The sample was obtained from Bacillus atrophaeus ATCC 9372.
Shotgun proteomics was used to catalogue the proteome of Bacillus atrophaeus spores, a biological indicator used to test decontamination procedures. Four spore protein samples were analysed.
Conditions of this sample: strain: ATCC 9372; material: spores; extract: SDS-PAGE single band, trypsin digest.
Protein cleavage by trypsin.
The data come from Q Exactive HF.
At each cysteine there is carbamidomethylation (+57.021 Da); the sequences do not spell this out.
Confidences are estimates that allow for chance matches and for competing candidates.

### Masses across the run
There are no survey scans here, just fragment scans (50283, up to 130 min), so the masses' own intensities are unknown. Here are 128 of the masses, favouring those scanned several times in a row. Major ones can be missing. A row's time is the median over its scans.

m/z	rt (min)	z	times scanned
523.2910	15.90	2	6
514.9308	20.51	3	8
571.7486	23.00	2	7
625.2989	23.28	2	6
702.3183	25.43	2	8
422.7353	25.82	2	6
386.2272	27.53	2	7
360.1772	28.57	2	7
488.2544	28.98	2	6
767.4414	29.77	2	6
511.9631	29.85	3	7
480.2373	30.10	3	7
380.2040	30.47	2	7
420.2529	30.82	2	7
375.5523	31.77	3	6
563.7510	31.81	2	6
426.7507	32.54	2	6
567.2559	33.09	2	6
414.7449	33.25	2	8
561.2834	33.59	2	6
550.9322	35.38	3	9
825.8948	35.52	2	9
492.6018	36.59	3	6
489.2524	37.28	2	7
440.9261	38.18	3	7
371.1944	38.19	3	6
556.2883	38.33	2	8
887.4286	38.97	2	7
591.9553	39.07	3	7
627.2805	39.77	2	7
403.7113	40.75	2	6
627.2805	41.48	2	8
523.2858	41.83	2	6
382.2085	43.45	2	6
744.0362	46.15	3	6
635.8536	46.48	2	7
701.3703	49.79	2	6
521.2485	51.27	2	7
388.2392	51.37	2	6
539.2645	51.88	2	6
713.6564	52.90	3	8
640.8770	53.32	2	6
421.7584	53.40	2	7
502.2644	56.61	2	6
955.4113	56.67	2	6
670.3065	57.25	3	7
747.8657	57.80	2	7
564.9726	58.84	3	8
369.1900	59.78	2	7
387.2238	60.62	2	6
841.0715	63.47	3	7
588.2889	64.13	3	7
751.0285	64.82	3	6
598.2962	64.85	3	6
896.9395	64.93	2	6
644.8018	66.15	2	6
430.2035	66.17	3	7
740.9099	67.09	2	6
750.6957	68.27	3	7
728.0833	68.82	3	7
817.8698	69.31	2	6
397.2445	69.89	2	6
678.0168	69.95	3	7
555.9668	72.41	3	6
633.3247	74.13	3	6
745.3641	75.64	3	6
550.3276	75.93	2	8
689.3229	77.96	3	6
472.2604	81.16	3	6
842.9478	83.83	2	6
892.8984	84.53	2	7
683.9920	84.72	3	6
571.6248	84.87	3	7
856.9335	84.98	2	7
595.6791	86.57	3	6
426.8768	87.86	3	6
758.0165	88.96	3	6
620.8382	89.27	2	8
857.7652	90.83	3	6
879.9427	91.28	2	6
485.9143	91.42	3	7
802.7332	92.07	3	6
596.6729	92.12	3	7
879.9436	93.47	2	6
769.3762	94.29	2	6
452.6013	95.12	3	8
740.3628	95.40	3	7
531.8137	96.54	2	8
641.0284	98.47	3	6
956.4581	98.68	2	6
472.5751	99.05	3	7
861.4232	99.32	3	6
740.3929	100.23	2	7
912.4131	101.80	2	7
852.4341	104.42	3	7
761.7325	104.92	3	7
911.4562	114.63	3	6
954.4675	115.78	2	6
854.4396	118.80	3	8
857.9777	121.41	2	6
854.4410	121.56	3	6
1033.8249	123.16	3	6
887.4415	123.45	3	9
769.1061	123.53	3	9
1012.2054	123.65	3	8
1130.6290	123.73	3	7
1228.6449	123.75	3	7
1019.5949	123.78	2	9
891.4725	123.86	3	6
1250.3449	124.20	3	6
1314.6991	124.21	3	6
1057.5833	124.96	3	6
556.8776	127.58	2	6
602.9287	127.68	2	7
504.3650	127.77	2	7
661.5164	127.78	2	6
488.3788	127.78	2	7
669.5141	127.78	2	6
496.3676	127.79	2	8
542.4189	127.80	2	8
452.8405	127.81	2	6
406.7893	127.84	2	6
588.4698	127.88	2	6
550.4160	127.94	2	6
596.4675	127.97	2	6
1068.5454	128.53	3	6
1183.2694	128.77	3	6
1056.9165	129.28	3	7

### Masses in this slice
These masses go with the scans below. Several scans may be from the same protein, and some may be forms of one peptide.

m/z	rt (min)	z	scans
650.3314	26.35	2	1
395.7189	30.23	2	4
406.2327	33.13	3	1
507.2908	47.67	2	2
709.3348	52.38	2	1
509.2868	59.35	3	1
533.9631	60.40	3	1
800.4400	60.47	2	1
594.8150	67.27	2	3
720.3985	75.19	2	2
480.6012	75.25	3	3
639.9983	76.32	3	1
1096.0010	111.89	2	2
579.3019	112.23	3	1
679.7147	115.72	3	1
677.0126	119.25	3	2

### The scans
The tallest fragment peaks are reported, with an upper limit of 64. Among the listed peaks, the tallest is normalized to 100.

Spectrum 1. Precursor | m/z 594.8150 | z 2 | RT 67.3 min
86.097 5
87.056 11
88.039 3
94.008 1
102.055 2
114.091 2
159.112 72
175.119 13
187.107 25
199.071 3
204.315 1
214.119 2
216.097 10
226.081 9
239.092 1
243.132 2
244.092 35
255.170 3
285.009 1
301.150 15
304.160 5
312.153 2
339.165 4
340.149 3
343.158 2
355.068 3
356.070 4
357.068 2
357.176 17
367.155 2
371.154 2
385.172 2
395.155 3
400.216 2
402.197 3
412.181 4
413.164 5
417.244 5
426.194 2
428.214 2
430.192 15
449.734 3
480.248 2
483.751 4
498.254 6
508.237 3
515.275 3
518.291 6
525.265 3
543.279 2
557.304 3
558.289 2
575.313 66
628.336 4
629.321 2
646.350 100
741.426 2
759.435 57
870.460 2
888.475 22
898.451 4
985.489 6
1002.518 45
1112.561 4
Annotated peaks:
- y1, 175.119
- y2, 304.160
- y3, 417.244
- y4, 518.291
- y5, 575.313
- y6, 646.350
- y7, 759.435
- y8, 888.475
- y9, 1002.518
- b2, 187.107
- b3, 301.150
- b4, 430.192
- b5, 543.279
- y3-NH3, 400.216
- y5-H2O, 557.304
- y5-NH3, 558.289
- y6-H2O, 628.336
- y6-NH3, 629.321
- y7-H2O, 741.426
- y8-H2O, 870.460
- y9-NH3, 985.489
- b4-H2O, 412.181
- b4-NH3, 413.164
- b5-H2O, 525.265
- a2, 159.112
- a4, 402.197
- int. VN, 214.119
- int. NE-CO, 216.097
- int. NE-H2O, 226.081
- int. EL, 243.132
- int. NE, 244.092
- int. NEL-H2O, 339.165
- int. VNE, 343.158
- int. NEL, 357.176
- int. NELA, 428.214
- immonium L/I, 86.097
- immonium N, 87.056
- immonium E, 102.055
Candidate: SVNELAGTLER
Est. probability: 99%
Protein: Enoyl-[acyl-carrier-protein] reductase [NADH] (BATR1942_03505, A0ABN3Z797)

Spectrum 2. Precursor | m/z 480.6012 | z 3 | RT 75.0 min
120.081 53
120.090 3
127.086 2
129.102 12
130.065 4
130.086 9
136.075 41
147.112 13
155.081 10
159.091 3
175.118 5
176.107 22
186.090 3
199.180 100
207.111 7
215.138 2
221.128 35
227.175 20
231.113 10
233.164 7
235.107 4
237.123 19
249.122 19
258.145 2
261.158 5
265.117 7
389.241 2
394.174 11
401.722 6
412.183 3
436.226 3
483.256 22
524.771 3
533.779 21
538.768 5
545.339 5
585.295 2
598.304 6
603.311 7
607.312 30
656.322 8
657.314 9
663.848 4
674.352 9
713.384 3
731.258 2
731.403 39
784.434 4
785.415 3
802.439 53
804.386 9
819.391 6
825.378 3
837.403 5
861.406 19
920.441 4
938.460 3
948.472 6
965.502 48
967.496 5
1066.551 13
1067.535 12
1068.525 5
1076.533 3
Annotated peaks:
- y1, 147.112
- y3, 389.241
- y4, 545.339
- y6, 731.403
- y7, 802.439
- y7²⁺, 401.722
- y8, 965.502
- y8²⁺, 483.256
- y9, 1066.551
- y9²⁺, 533.779
- y10²⁺, 607.312
- b2, 227.175
- y1-H2O, 129.102
- y1-NH3, 130.086
- y2-H2O, 258.145
- y7-H2O, 784.434
- y7-NH3, 785.415
- y8-NH3, 948.472
- y9-H2O²⁺, 524.771
- y10-H2O²⁺, 598.304
- a2, 199.180
- int. YA-CO, 207.111
- int. FT-CO, 221.128
- int. FT-H2O, 231.113
- int. IF-CO, 233.164
- int. YA, 235.107
- int. TY-CO, 237.123
- int. FT, 249.122
- int. IF, 261.158
- int. TY, 265.117
- int. FTY-H2O, 394.174
- int. FTY, 412.183
- immonium F, 120.081
- immonium Y, 136.075
Candidate: LIFTYAGERLEK
Est. probability: 99%
Protein: Enoyl-[acyl-carrier-protein] reductase [NADH] (BATR1942_03505, A0ABN3Z797)

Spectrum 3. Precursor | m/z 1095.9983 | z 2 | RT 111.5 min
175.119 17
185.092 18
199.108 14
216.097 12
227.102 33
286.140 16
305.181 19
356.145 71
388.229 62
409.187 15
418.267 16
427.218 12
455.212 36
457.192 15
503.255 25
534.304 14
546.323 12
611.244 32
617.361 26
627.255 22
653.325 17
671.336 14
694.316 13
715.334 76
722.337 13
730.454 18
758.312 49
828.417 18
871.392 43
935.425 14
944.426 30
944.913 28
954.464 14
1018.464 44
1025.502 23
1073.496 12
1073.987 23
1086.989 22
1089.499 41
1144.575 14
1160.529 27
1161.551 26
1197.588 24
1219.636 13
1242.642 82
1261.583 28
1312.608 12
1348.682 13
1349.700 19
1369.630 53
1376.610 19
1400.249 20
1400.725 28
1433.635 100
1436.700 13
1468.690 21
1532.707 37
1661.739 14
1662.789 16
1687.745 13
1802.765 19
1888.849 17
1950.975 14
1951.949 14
Annotated peaks:
- y1, 175.119
- y3, 409.187
- y5, 611.244
- y6, 758.312
- y7, 871.392
- y8, 1018.464
- y9, 1089.499
- y10, 1160.529
- y11, 1261.583
- y12, 1376.610
- y13, 1433.635
- y14, 1532.707
- y15, 1661.739
- y17²⁺, 944.426
- y6-CH4SO, 694.316
- y8-CH4SO, 954.464
- y9-CH4SO, 1025.502
- y11-CH4SO, 1197.588
- y12-CH4SO, 1312.608
- y13-CH4SO, 1369.630
- y17-H2O²⁺, 935.425
- b2-H2O, 185.092
- b3-H2O, 286.140
- precursor-H2O²⁺, 1086.989
- int. PEE, 356.145
- int. PEEV, 455.212
- int. TPEE, 457.192
Candidate: TTTPEEVGDTAAFLFSDM[+15.9949]SR
Est. probability: 99%
Protein: Enoyl-[acyl-carrier-protein] reductase [NADH] (BATR1942_03505, A0ABN3Z797)

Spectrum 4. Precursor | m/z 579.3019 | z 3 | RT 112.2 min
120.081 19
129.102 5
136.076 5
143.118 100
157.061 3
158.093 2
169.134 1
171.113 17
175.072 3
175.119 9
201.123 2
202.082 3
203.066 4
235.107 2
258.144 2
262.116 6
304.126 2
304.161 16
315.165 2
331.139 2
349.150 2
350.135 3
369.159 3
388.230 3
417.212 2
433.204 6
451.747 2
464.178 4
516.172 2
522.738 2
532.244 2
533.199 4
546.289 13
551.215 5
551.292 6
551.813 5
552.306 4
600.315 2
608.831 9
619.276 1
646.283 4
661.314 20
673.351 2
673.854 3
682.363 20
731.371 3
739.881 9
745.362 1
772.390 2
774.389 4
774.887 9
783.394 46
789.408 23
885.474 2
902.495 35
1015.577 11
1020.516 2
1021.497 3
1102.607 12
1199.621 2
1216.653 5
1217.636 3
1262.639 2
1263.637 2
Annotated peaks:
- y1, 175.119
- y2, 304.161
- y3, 433.204
- y4, 546.289
- y5, 661.314
- y6, 789.408
- y7, 902.495
- y7²⁺, 451.747
- y8, 1015.577
- y9, 1102.607
- y9²⁺, 551.813
- y10, 1216.653
- y10²⁺, 608.831
- y11²⁺, 682.363
- y12²⁺, 739.881
- y13²⁺, 783.394
- b2, 171.113
- b3, 258.144
- y1-NH3, 158.093
- y6-NH3, 772.390
- y7-NH3, 885.474
- y10-NH3, 1199.621
- y10-NH3²⁺, 600.315
- y11-H2O²⁺, 673.351
- y11-NH3²⁺, 673.854
- y12-NH3²⁺, 731.371
- y13-H2O²⁺, 774.389
- y13-NH3²⁺, 774.887
- a2, 143.118
- int. SD-CO, 175.072
- int. IS, 201.123
- int. NS, 202.082
- int. SD, 203.066
- int. FN, 262.116
- int. NSI, 315.165
- int. FNS-H2O, 331.139
- int. FNS, 349.150
- int. SDF, 350.135
- int. SDFN, 464.178
- immonium F, 120.081
Candidate: GISDFNSILKDIEER
Est. probability: 99%
Protein: Enoyl-[acyl-carrier-protein] reductase [NADH] (BATR1942_03505, A0ABN3Z797)

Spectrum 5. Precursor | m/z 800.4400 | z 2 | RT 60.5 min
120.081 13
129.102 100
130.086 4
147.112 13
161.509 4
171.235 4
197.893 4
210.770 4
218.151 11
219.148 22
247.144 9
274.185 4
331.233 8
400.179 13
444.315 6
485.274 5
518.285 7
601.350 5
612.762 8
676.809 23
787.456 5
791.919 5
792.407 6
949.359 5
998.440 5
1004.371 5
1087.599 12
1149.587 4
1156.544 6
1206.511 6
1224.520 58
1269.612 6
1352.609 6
Annotated peaks:
- y1, 147.112
- y2, 218.151
- y3, 331.233
- y4, 444.315
- y8, 787.456
- y11, 1087.599
- b4, 400.179
- b12, 1156.544
- b13, 1269.612
- y1-H2O, 129.102
- y1-NH3, 130.086
- precursor-NH3²⁺, 791.919
Candidate: LGNDIGDKNASALIAK
Est. probability: 90%
Protein: DUF1002 domain-containing protein (BATR1942_09960, A0ABN3ZA12)

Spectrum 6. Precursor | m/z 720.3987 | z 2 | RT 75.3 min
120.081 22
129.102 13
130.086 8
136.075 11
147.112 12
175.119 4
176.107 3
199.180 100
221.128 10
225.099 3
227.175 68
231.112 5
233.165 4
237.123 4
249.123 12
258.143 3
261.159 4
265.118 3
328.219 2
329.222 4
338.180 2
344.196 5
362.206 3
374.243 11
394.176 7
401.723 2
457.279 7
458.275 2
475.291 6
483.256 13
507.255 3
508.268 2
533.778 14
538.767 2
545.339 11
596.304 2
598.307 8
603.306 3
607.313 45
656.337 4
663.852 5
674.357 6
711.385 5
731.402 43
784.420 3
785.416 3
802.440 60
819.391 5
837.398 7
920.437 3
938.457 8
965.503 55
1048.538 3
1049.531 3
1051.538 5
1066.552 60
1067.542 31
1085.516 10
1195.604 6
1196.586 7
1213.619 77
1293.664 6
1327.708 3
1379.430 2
The same neutral mass as scan 2, in a different charge state and at about the same time. Recurring here: that scan's y6, y7, y7²⁺, y8, y8²⁺, y9, y9²⁺ and y10²⁺.
Annotated peaks:
- y1, 147.112
- y4, 545.339
- y6, 731.402
- y7, 802.440
- y7²⁺, 401.723
- y8, 965.503
- y8²⁺, 483.256
- y9, 1066.552
- y9²⁺, 533.778
- y10, 1213.619
- y10²⁺, 607.313
- y11²⁺, 663.852
- b2, 227.175
- b3, 374.243
- b4, 475.291
- y1-H2O, 129.102
- y1-NH3, 130.086
- y2-H2O, 258.143
- y7-NH3, 785.416
- y9-H2O, 1048.538
- y9-NH3, 1049.531
- y10-H2O, 1195.604
- y10-NH3, 1196.586
- y10-H2O²⁺, 598.307
- b4-H2O, 457.279
- a2, 199.180
- precursor-H2O²⁺, 711.385
- int. FT-CO, 221.128
- int. FT-H2O, 231.112
- int. IF-CO, 233.165
- int. TY-CO, 237.123
- int. FT, 249.123
- int. IF, 261.159
- int. TY, 265.118
- int. IFT-H2O, 344.196
- int. IFT, 362.206
- immonium F, 120.081
- immonium Y, 136.075
Candidate: LIFTYAGERLEK
Est. probability: 99%
Protein: Enoyl-[acyl-carrier-protein] reductase [NADH] (BATR1942_03505, A0ABN3Z797)

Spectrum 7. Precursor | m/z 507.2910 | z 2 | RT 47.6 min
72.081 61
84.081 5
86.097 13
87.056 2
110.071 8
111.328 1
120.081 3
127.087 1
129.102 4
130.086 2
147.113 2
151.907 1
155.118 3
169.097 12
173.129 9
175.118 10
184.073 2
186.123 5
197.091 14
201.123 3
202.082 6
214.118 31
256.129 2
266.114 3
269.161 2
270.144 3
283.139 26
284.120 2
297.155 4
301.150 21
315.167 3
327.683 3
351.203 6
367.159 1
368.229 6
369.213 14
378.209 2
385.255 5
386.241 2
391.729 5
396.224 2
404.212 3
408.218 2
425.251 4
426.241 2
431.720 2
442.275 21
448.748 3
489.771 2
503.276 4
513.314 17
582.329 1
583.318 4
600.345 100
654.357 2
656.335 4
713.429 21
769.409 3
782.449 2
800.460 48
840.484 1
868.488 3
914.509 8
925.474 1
Annotated peaks:
- y1, 175.118
- y3, 385.255
- y4, 442.275
- y5, 513.314
- y6, 600.345
- y7, 713.429
- y8, 800.460
- y9, 914.509
- b2, 214.118
- b3, 301.150
- y3-NH3, 368.229
- y4-NH3, 425.251
- y6-H2O, 582.329
- y6-NH3, 583.318
- y8-H2O, 782.449
- y8-H2O²⁺, 391.729
- y9-H2O²⁺, 448.748
- b2-NH3, 197.091
- b3-H2O, 283.139
- b4-H2O, 396.224
- a2, 186.123
- int. SI-CO, 173.129
- int. NS-H2O, 184.073
- int. SI, 201.123
- int. NS, 202.082
- int. NSI-H2O, 297.155
- int. NSI, 315.167
- immonium V, 72.081
- immonium L/I, 86.097
- immonium N, 87.056
Candidate: VNSISAGPIR
Est. probability: 99%
Protein: Enoyl-[acyl-carrier-protein] reductase [NADH] (BATR1942_03505, A0ABN3Z797)
Probable second peptide in the scan: LREEGAIVHLAGEK (3+, m/z 507.95): y1 147.113, y4 404.212, y6 654.357, b6 656.335, b8 868.488

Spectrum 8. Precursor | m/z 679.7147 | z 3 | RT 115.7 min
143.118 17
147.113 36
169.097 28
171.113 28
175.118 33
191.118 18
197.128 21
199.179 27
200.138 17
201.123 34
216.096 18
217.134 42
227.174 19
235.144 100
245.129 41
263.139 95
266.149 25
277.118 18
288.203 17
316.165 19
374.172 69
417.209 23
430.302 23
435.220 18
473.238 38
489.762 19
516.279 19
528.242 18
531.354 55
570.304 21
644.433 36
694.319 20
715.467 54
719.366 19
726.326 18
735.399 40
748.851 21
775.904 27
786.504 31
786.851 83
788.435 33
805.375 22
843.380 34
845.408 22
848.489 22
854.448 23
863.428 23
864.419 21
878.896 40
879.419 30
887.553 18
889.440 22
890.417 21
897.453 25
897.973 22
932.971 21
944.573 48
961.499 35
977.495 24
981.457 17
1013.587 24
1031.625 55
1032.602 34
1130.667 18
Annotated peaks:
- y1, 147.113
- y4, 430.302
- y5, 531.354
- y6, 644.433
- y7, 715.467
- y8, 786.504
- y9, 887.553
- y10, 944.573
- y11, 1031.625
- y12, 1130.667
- b2, 263.139
- y11-H2O, 1013.587
- b2-H2O, 245.129
- b5-H2O, 516.279
- b8-H2O, 889.440
- a2, 235.144
- int. APF, 316.165
- int. PFE, 374.172
- int. TAPF, 417.209
- int. YVTA, 435.220
- int. PFEV, 473.238
Candidate: VYVTAPFEVSGTAALTGLIK
Est. probability: 99%
Protein: DUF1002 domain-containing protein (BATR1942_09960, A0ABN3ZA12)

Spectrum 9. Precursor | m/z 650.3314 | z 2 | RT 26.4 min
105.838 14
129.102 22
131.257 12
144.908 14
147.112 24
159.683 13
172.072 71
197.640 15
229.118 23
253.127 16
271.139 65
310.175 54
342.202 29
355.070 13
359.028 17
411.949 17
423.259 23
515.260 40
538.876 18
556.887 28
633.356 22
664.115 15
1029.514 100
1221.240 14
Annotated peaks:
- y1, 147.112
- y9, 1029.514
- y9²⁺, 515.260
- b2, 172.072
- b3, 271.139
- y1-H2O, 129.102
- b3-H2O, 253.127
- int. DI, 229.118
Candidate: NGVPDNKADIEK
Est. probability: 90%
Protein: DUF1002 domain-containing protein (BATR1942_09960, A0ABN3ZA12)

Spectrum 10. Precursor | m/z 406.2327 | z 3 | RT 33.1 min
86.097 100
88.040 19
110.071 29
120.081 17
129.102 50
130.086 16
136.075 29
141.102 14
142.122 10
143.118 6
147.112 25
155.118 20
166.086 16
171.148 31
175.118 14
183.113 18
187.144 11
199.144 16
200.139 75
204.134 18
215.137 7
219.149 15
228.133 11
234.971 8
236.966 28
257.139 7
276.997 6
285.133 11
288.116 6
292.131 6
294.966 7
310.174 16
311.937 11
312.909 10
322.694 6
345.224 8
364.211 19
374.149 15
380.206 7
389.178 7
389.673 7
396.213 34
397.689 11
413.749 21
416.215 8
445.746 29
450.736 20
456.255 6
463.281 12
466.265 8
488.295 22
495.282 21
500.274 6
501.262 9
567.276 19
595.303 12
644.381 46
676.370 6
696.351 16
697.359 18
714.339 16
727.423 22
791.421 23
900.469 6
Annotated peaks:
- y1, 175.118
- y4, 488.295
- y6, 644.381
- y6²⁺, 322.694
- y7, 791.421
- y7²⁺, 396.213
- y8²⁺, 445.746
- y9²⁺, 495.282
- b2, 228.133
- y7-CH4SO, 727.423
- y7-CH4SO²⁺, 364.211
- y8-CH4SO²⁺, 413.749
- y9-CH4SO²⁺, 463.281
- b3-NH3, 310.174
- a2, 200.139
- immonium L/I, 86.097
Candidate: NIVVM[+15.9949]GVANKR
Est. probability: 99%
Protein: Enoyl-[acyl-carrier-protein] reductase [NADH] (BATR1942_03505, A0ABN3Z797)

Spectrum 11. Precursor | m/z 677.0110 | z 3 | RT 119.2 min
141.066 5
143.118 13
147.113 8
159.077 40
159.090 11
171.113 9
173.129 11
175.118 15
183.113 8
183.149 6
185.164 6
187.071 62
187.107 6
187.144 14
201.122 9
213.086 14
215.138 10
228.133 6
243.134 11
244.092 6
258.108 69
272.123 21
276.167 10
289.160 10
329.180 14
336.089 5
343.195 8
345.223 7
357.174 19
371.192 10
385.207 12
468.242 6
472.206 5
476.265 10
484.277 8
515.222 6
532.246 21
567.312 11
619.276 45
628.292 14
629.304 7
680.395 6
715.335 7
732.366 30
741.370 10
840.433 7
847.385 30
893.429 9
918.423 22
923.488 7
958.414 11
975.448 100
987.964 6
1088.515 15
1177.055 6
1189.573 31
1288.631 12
Annotated peaks:
- y1, 175.118
- y2, 289.160
- y4, 532.246
- y5, 619.276
- y6, 732.366
- y7, 847.385
- y8, 918.423
- y9, 975.448
- y10, 1088.515
- y11, 1189.573
- y12, 1288.631
- b2, 187.071
- b3, 258.108
- b4, 357.174
- b7, 628.292
- b8, 741.370
- b9, 840.433
- y4-NH3, 515.222
- y6-NH3, 715.335
- y9-NH3, 958.414
- b10-H2O, 923.488
- a2, 159.077
- a4, 329.180
- int. AV-CO, 143.118
- int. AV, 171.113
- int. VT-CO, 173.129
- int. VT-H2O, 183.113
- int. TL-CO, 187.144
- int. VT, 201.122
- int. TL, 215.138
- int. AVG, 228.133
- int. NE, 244.092
- int. VGD, 272.123
- int. TLGA, 343.195
- int. VGDV, 371.192
- int. GDVI, 385.207
Candidate: DAAVGDVIVTLGADLSNENR
Est. probability: 99%
Protein: DUF1002 domain-containing protein (BATR1942_09960, A0ABN3ZA12)

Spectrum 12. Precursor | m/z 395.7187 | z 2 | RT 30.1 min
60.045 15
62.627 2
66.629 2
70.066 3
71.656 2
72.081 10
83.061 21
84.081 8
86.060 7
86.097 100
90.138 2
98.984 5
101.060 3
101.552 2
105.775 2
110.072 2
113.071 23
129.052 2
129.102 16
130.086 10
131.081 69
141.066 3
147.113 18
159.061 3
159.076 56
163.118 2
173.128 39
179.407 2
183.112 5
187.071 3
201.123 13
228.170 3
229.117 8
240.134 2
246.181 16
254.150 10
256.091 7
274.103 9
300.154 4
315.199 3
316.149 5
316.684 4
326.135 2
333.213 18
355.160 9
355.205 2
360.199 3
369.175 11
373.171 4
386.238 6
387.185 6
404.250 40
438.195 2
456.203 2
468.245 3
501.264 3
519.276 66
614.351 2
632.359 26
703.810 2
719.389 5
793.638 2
Annotated peaks:
- y1, 147.113
- y2, 246.181
- y3, 333.213
- y4, 404.250
- y5, 519.276
- y6, 632.359
- y6²⁺, 316.684
- y7, 719.389
- y7²⁺, 360.199
- b2, 159.076
- b4, 387.185
- y1-H2O, 129.102
- y1-NH3, 130.086
- y2-H2O, 228.170
- y3-H2O, 315.199
- y4-H2O, 386.238
- y5-H2O, 501.264
- y6-H2O, 614.351
- b2-H2O, 141.066
- b3-H2O, 254.150
- b4-H2O, 369.175
- a2, 131.081
- int. SL-CO, 173.128
- int. SL-H2O, 183.112
- int. DA, 187.071
- int. SL, 201.123
- int. LD, 229.117
- int. DAS-H2O, 256.091
- int. DAS, 274.103
- int. LDA, 300.154
- int. SLD, 316.149
- int. DASV, 373.171
- immonium S, 60.045
- immonium V, 72.081
- immonium K-NH3, 84.081
- immonium L/I, 86.097
Candidate: ASLDASVK
Est. probability: 99%
Protein: Enoyl-[acyl-carrier-protein] reductase [NADH] (BATR1942_03505, A0ABN3Z797)

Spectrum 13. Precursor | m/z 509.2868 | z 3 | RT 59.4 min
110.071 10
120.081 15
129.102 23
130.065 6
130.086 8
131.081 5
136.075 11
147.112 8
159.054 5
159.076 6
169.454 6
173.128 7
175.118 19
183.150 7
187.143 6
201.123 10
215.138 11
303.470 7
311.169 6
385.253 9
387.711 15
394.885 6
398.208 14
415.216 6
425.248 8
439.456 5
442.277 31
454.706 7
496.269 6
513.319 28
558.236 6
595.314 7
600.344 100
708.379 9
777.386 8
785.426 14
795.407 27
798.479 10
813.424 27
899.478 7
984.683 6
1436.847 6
Compared with scan 7, this peptide measures about 512.27 Da heavier. Recurring here: scan 7's y1, y3, y4, y5 and y6. Shifted by that mass: scan 7's b3 to 813.424 (b7 here).
Annotated peaks:
- y1, 175.118
- y3, 385.253
- y4, 442.277
- y5, 513.319
- y6, 600.344
- b7, 813.424
- y4-NH3, 425.248
- b5-NH3, 595.314
- b6-H2O, 708.379
- b7-H2O, 795.407
- b7-H2O²⁺, 398.208
- a7, 785.426
- int. SA-CO, 131.081
- int. SA, 159.076
- int. SI-CO, 173.128
- int. SI, 201.123
Candidate: ENIRVNSISAGPIR
Est. probability: 90%
Protein: Enoyl-[acyl-carrier-protein] reductase [NADH] (BATR1942_03505, A0ABN3Z797)

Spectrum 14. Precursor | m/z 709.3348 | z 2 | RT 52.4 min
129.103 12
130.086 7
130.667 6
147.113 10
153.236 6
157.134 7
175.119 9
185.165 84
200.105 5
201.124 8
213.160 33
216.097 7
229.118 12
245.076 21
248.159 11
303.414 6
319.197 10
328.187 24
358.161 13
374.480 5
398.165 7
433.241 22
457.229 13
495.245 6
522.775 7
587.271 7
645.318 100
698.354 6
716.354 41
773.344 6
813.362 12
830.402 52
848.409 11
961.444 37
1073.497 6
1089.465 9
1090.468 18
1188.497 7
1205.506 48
Annotated peaks:
- y1, 147.113
- y2, 248.159
- y3, 319.197
- y4, 433.241
- y6, 645.318
- y7, 716.354
- y8, 830.402
- y9, 961.444
- y10, 1090.468
- y11, 1205.506
- b2, 213.160
- b3, 328.187
- b4, 457.229
- b7, 773.344
- y1-H2O, 129.103
- y1-NH3, 130.086
- y7-H2O, 698.354
- y8-NH3, 813.362
- y11-NH3, 1188.497
- a2, 185.165
- int. LD-CO, 201.124
- int. LD, 229.118
- int. DE, 245.076
- int. LDE, 358.161
- int. NAPD, 398.165
Candidate: VLDEMNAPDNATK
Est. probability: 99%
Protein: DUF1002 domain-containing protein (BATR1942_09960, A0ABN3ZA12)

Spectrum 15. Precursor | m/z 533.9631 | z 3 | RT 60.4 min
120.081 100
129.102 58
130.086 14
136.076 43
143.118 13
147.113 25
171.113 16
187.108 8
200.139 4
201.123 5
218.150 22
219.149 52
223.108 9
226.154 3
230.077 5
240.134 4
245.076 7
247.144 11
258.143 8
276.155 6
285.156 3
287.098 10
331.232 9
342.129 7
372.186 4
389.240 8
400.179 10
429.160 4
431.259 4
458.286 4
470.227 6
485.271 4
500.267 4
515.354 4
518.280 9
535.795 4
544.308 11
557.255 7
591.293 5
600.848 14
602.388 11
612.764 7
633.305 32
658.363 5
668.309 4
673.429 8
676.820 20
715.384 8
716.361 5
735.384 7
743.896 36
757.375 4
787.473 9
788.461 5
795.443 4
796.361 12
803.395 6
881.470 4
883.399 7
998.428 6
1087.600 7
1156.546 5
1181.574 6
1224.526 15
The same neutral mass as scan 5, in a different charge state and at about the same time. Shared peaks include that scan's b4, b12, y1, y2, y3, y8 and y11.
Annotated peaks:
- y1, 147.113
- y2, 218.150
- y3, 331.232
- y5, 515.354
- y6, 602.388
- y7, 673.429
- y8, 787.473
- y9²⁺, 458.286
- y11, 1087.600
- y11²⁺, 544.308
- y12²⁺, 600.848
- y13²⁺, 658.363
- y14²⁺, 715.384
- y15²⁺, 743.896
- b2, 171.113
- b3, 285.156
- b4, 400.179
- b12, 1156.546
- y1-H2O, 129.102
- y1-NH3, 130.086
- y2-H2O, 200.139
- y2-NH3, 201.123
- y11-NH3²⁺, 535.795
- y15-NH3²⁺, 735.384
- a2, 143.118
- a4, 372.186
- int. GND, 287.098
Candidate: LGNDIGDKNASALIAK
Est. probability: 99%
Protein: DUF1002 domain-containing protein (BATR1942_09960, A0ABN3ZA12)
Probable second peptide in the scan: FVKPEDSYDELEK (3+, m/z 533.59): b2 247.144, y2 276.155, y3 389.240, y4 518.280, y5 633.305, b6 716.361, b7 803.395, y7 883.399, y8 998.428, y10 1224.526

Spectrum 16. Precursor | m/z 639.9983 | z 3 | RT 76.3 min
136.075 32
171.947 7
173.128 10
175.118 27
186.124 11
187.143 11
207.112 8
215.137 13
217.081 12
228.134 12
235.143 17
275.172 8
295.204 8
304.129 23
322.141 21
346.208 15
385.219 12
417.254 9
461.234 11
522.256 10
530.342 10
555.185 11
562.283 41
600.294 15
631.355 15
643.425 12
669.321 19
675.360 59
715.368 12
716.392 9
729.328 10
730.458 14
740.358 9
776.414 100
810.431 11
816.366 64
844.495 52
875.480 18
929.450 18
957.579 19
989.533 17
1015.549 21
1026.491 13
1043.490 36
Annotated peaks:
- y2, 275.172
- y3, 346.208
- y4, 461.234
- y5, 562.283
- y6, 675.360
- y7, 776.414
- y8, 875.480
- y9, 989.533
- b6, 600.294
- b8, 816.366
- b9, 929.450
- b10, 1043.490
- b10²⁺, 522.256
- b7-H2O, 669.321
- b10-NH3, 1026.491
- int. TL-CO, 187.143
- int. TL, 215.137
- int. SE, 217.081
- int. LN, 228.134
Candidate: KVDDAASELNVTLTDAQK
Est. probability: 99%
Protein: DUF1002 domain-containing protein (BATR1942_09960, A0ABN3ZA12)

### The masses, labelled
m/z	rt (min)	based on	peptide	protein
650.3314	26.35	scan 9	NGVPDNKADIEK	DUF1002 domain-containing protein (A0ABN3ZA12)
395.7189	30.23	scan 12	ASLDASVK	Enoyl-[acyl-carrier-protein] reductase [NADH] (A0ABN3Z797)
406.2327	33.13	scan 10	NIVVM[+15.9949]GVANKR	Enoyl-[acyl-carrier-protein] reductase [NADH] (A0ABN3Z797)
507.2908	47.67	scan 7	VNSISAGPIR	Enoyl-[acyl-carrier-protein] reductase [NADH] (A0ABN3Z797)
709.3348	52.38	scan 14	VLDEMNAPDNATK	DUF1002 domain-containing protein (A0ABN3ZA12)
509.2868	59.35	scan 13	ENIRVNSISAGPIR	Enoyl-[acyl-carrier-protein] reductase [NADH] (A0ABN3Z797)
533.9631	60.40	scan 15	LGNDIGDKNASALIAK	DUF1002 domain-containing protein (A0ABN3ZA12)
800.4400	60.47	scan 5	LGNDIGDKNASALIAK	DUF1002 domain-containing protein (A0ABN3ZA12)
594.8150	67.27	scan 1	SVNELAGTLER	Enoyl-[acyl-carrier-protein] reductase [NADH] (A0ABN3Z797)
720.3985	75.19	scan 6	LIFTYAGERLEK	Enoyl-[acyl-carrier-protein] reductase [NADH] (A0ABN3Z797)
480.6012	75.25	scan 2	LIFTYAGERLEK	Enoyl-[acyl-carrier-protein] reductase [NADH] (A0ABN3Z797)
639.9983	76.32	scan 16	KVDDAASELNVTLTDAQK	DUF1002 domain-containing protein (A0ABN3ZA12)
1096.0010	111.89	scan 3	TTTPEEVGDTAAFLFSDM[+15.9949]SR	Enoyl-[acyl-carrier-protein] reductase [NADH] (A0ABN3Z797)
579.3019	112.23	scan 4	GISDFNSILKDIEER	Enoyl-[acyl-carrier-protein] reductase [NADH] (A0ABN3Z797)
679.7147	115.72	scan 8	VYVTAPFEVSGTAALTGLIK	DUF1002 domain-containing protein (A0ABN3ZA12)
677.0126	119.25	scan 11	DAAVGDVIVTLGADLSNENR	DUF1002 domain-containing protein (A0ABN3ZA12)

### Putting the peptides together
- Scans 1, 2, 3, 4, 6, 7, 10, 12 and 13: 8 peptides of Enoyl-[acyl-carrier-protein] reductase [NADH] (BATR1942_03505, A0ABN3Z797). These scans cover residues 9-19, 36-58, 166-173, 182-195, 201-215 and 221-240 of its 258 residues.
- Scans 5, 8, 9, 11, 14, 15 and 16: 6 peptides of DUF1002 domain-containing protein (BATR1942_09960, A0ABN3ZA12). These scans cover residues 25-44, 47-59, 128-147, 175-190 and 198-227 of its 299 residues.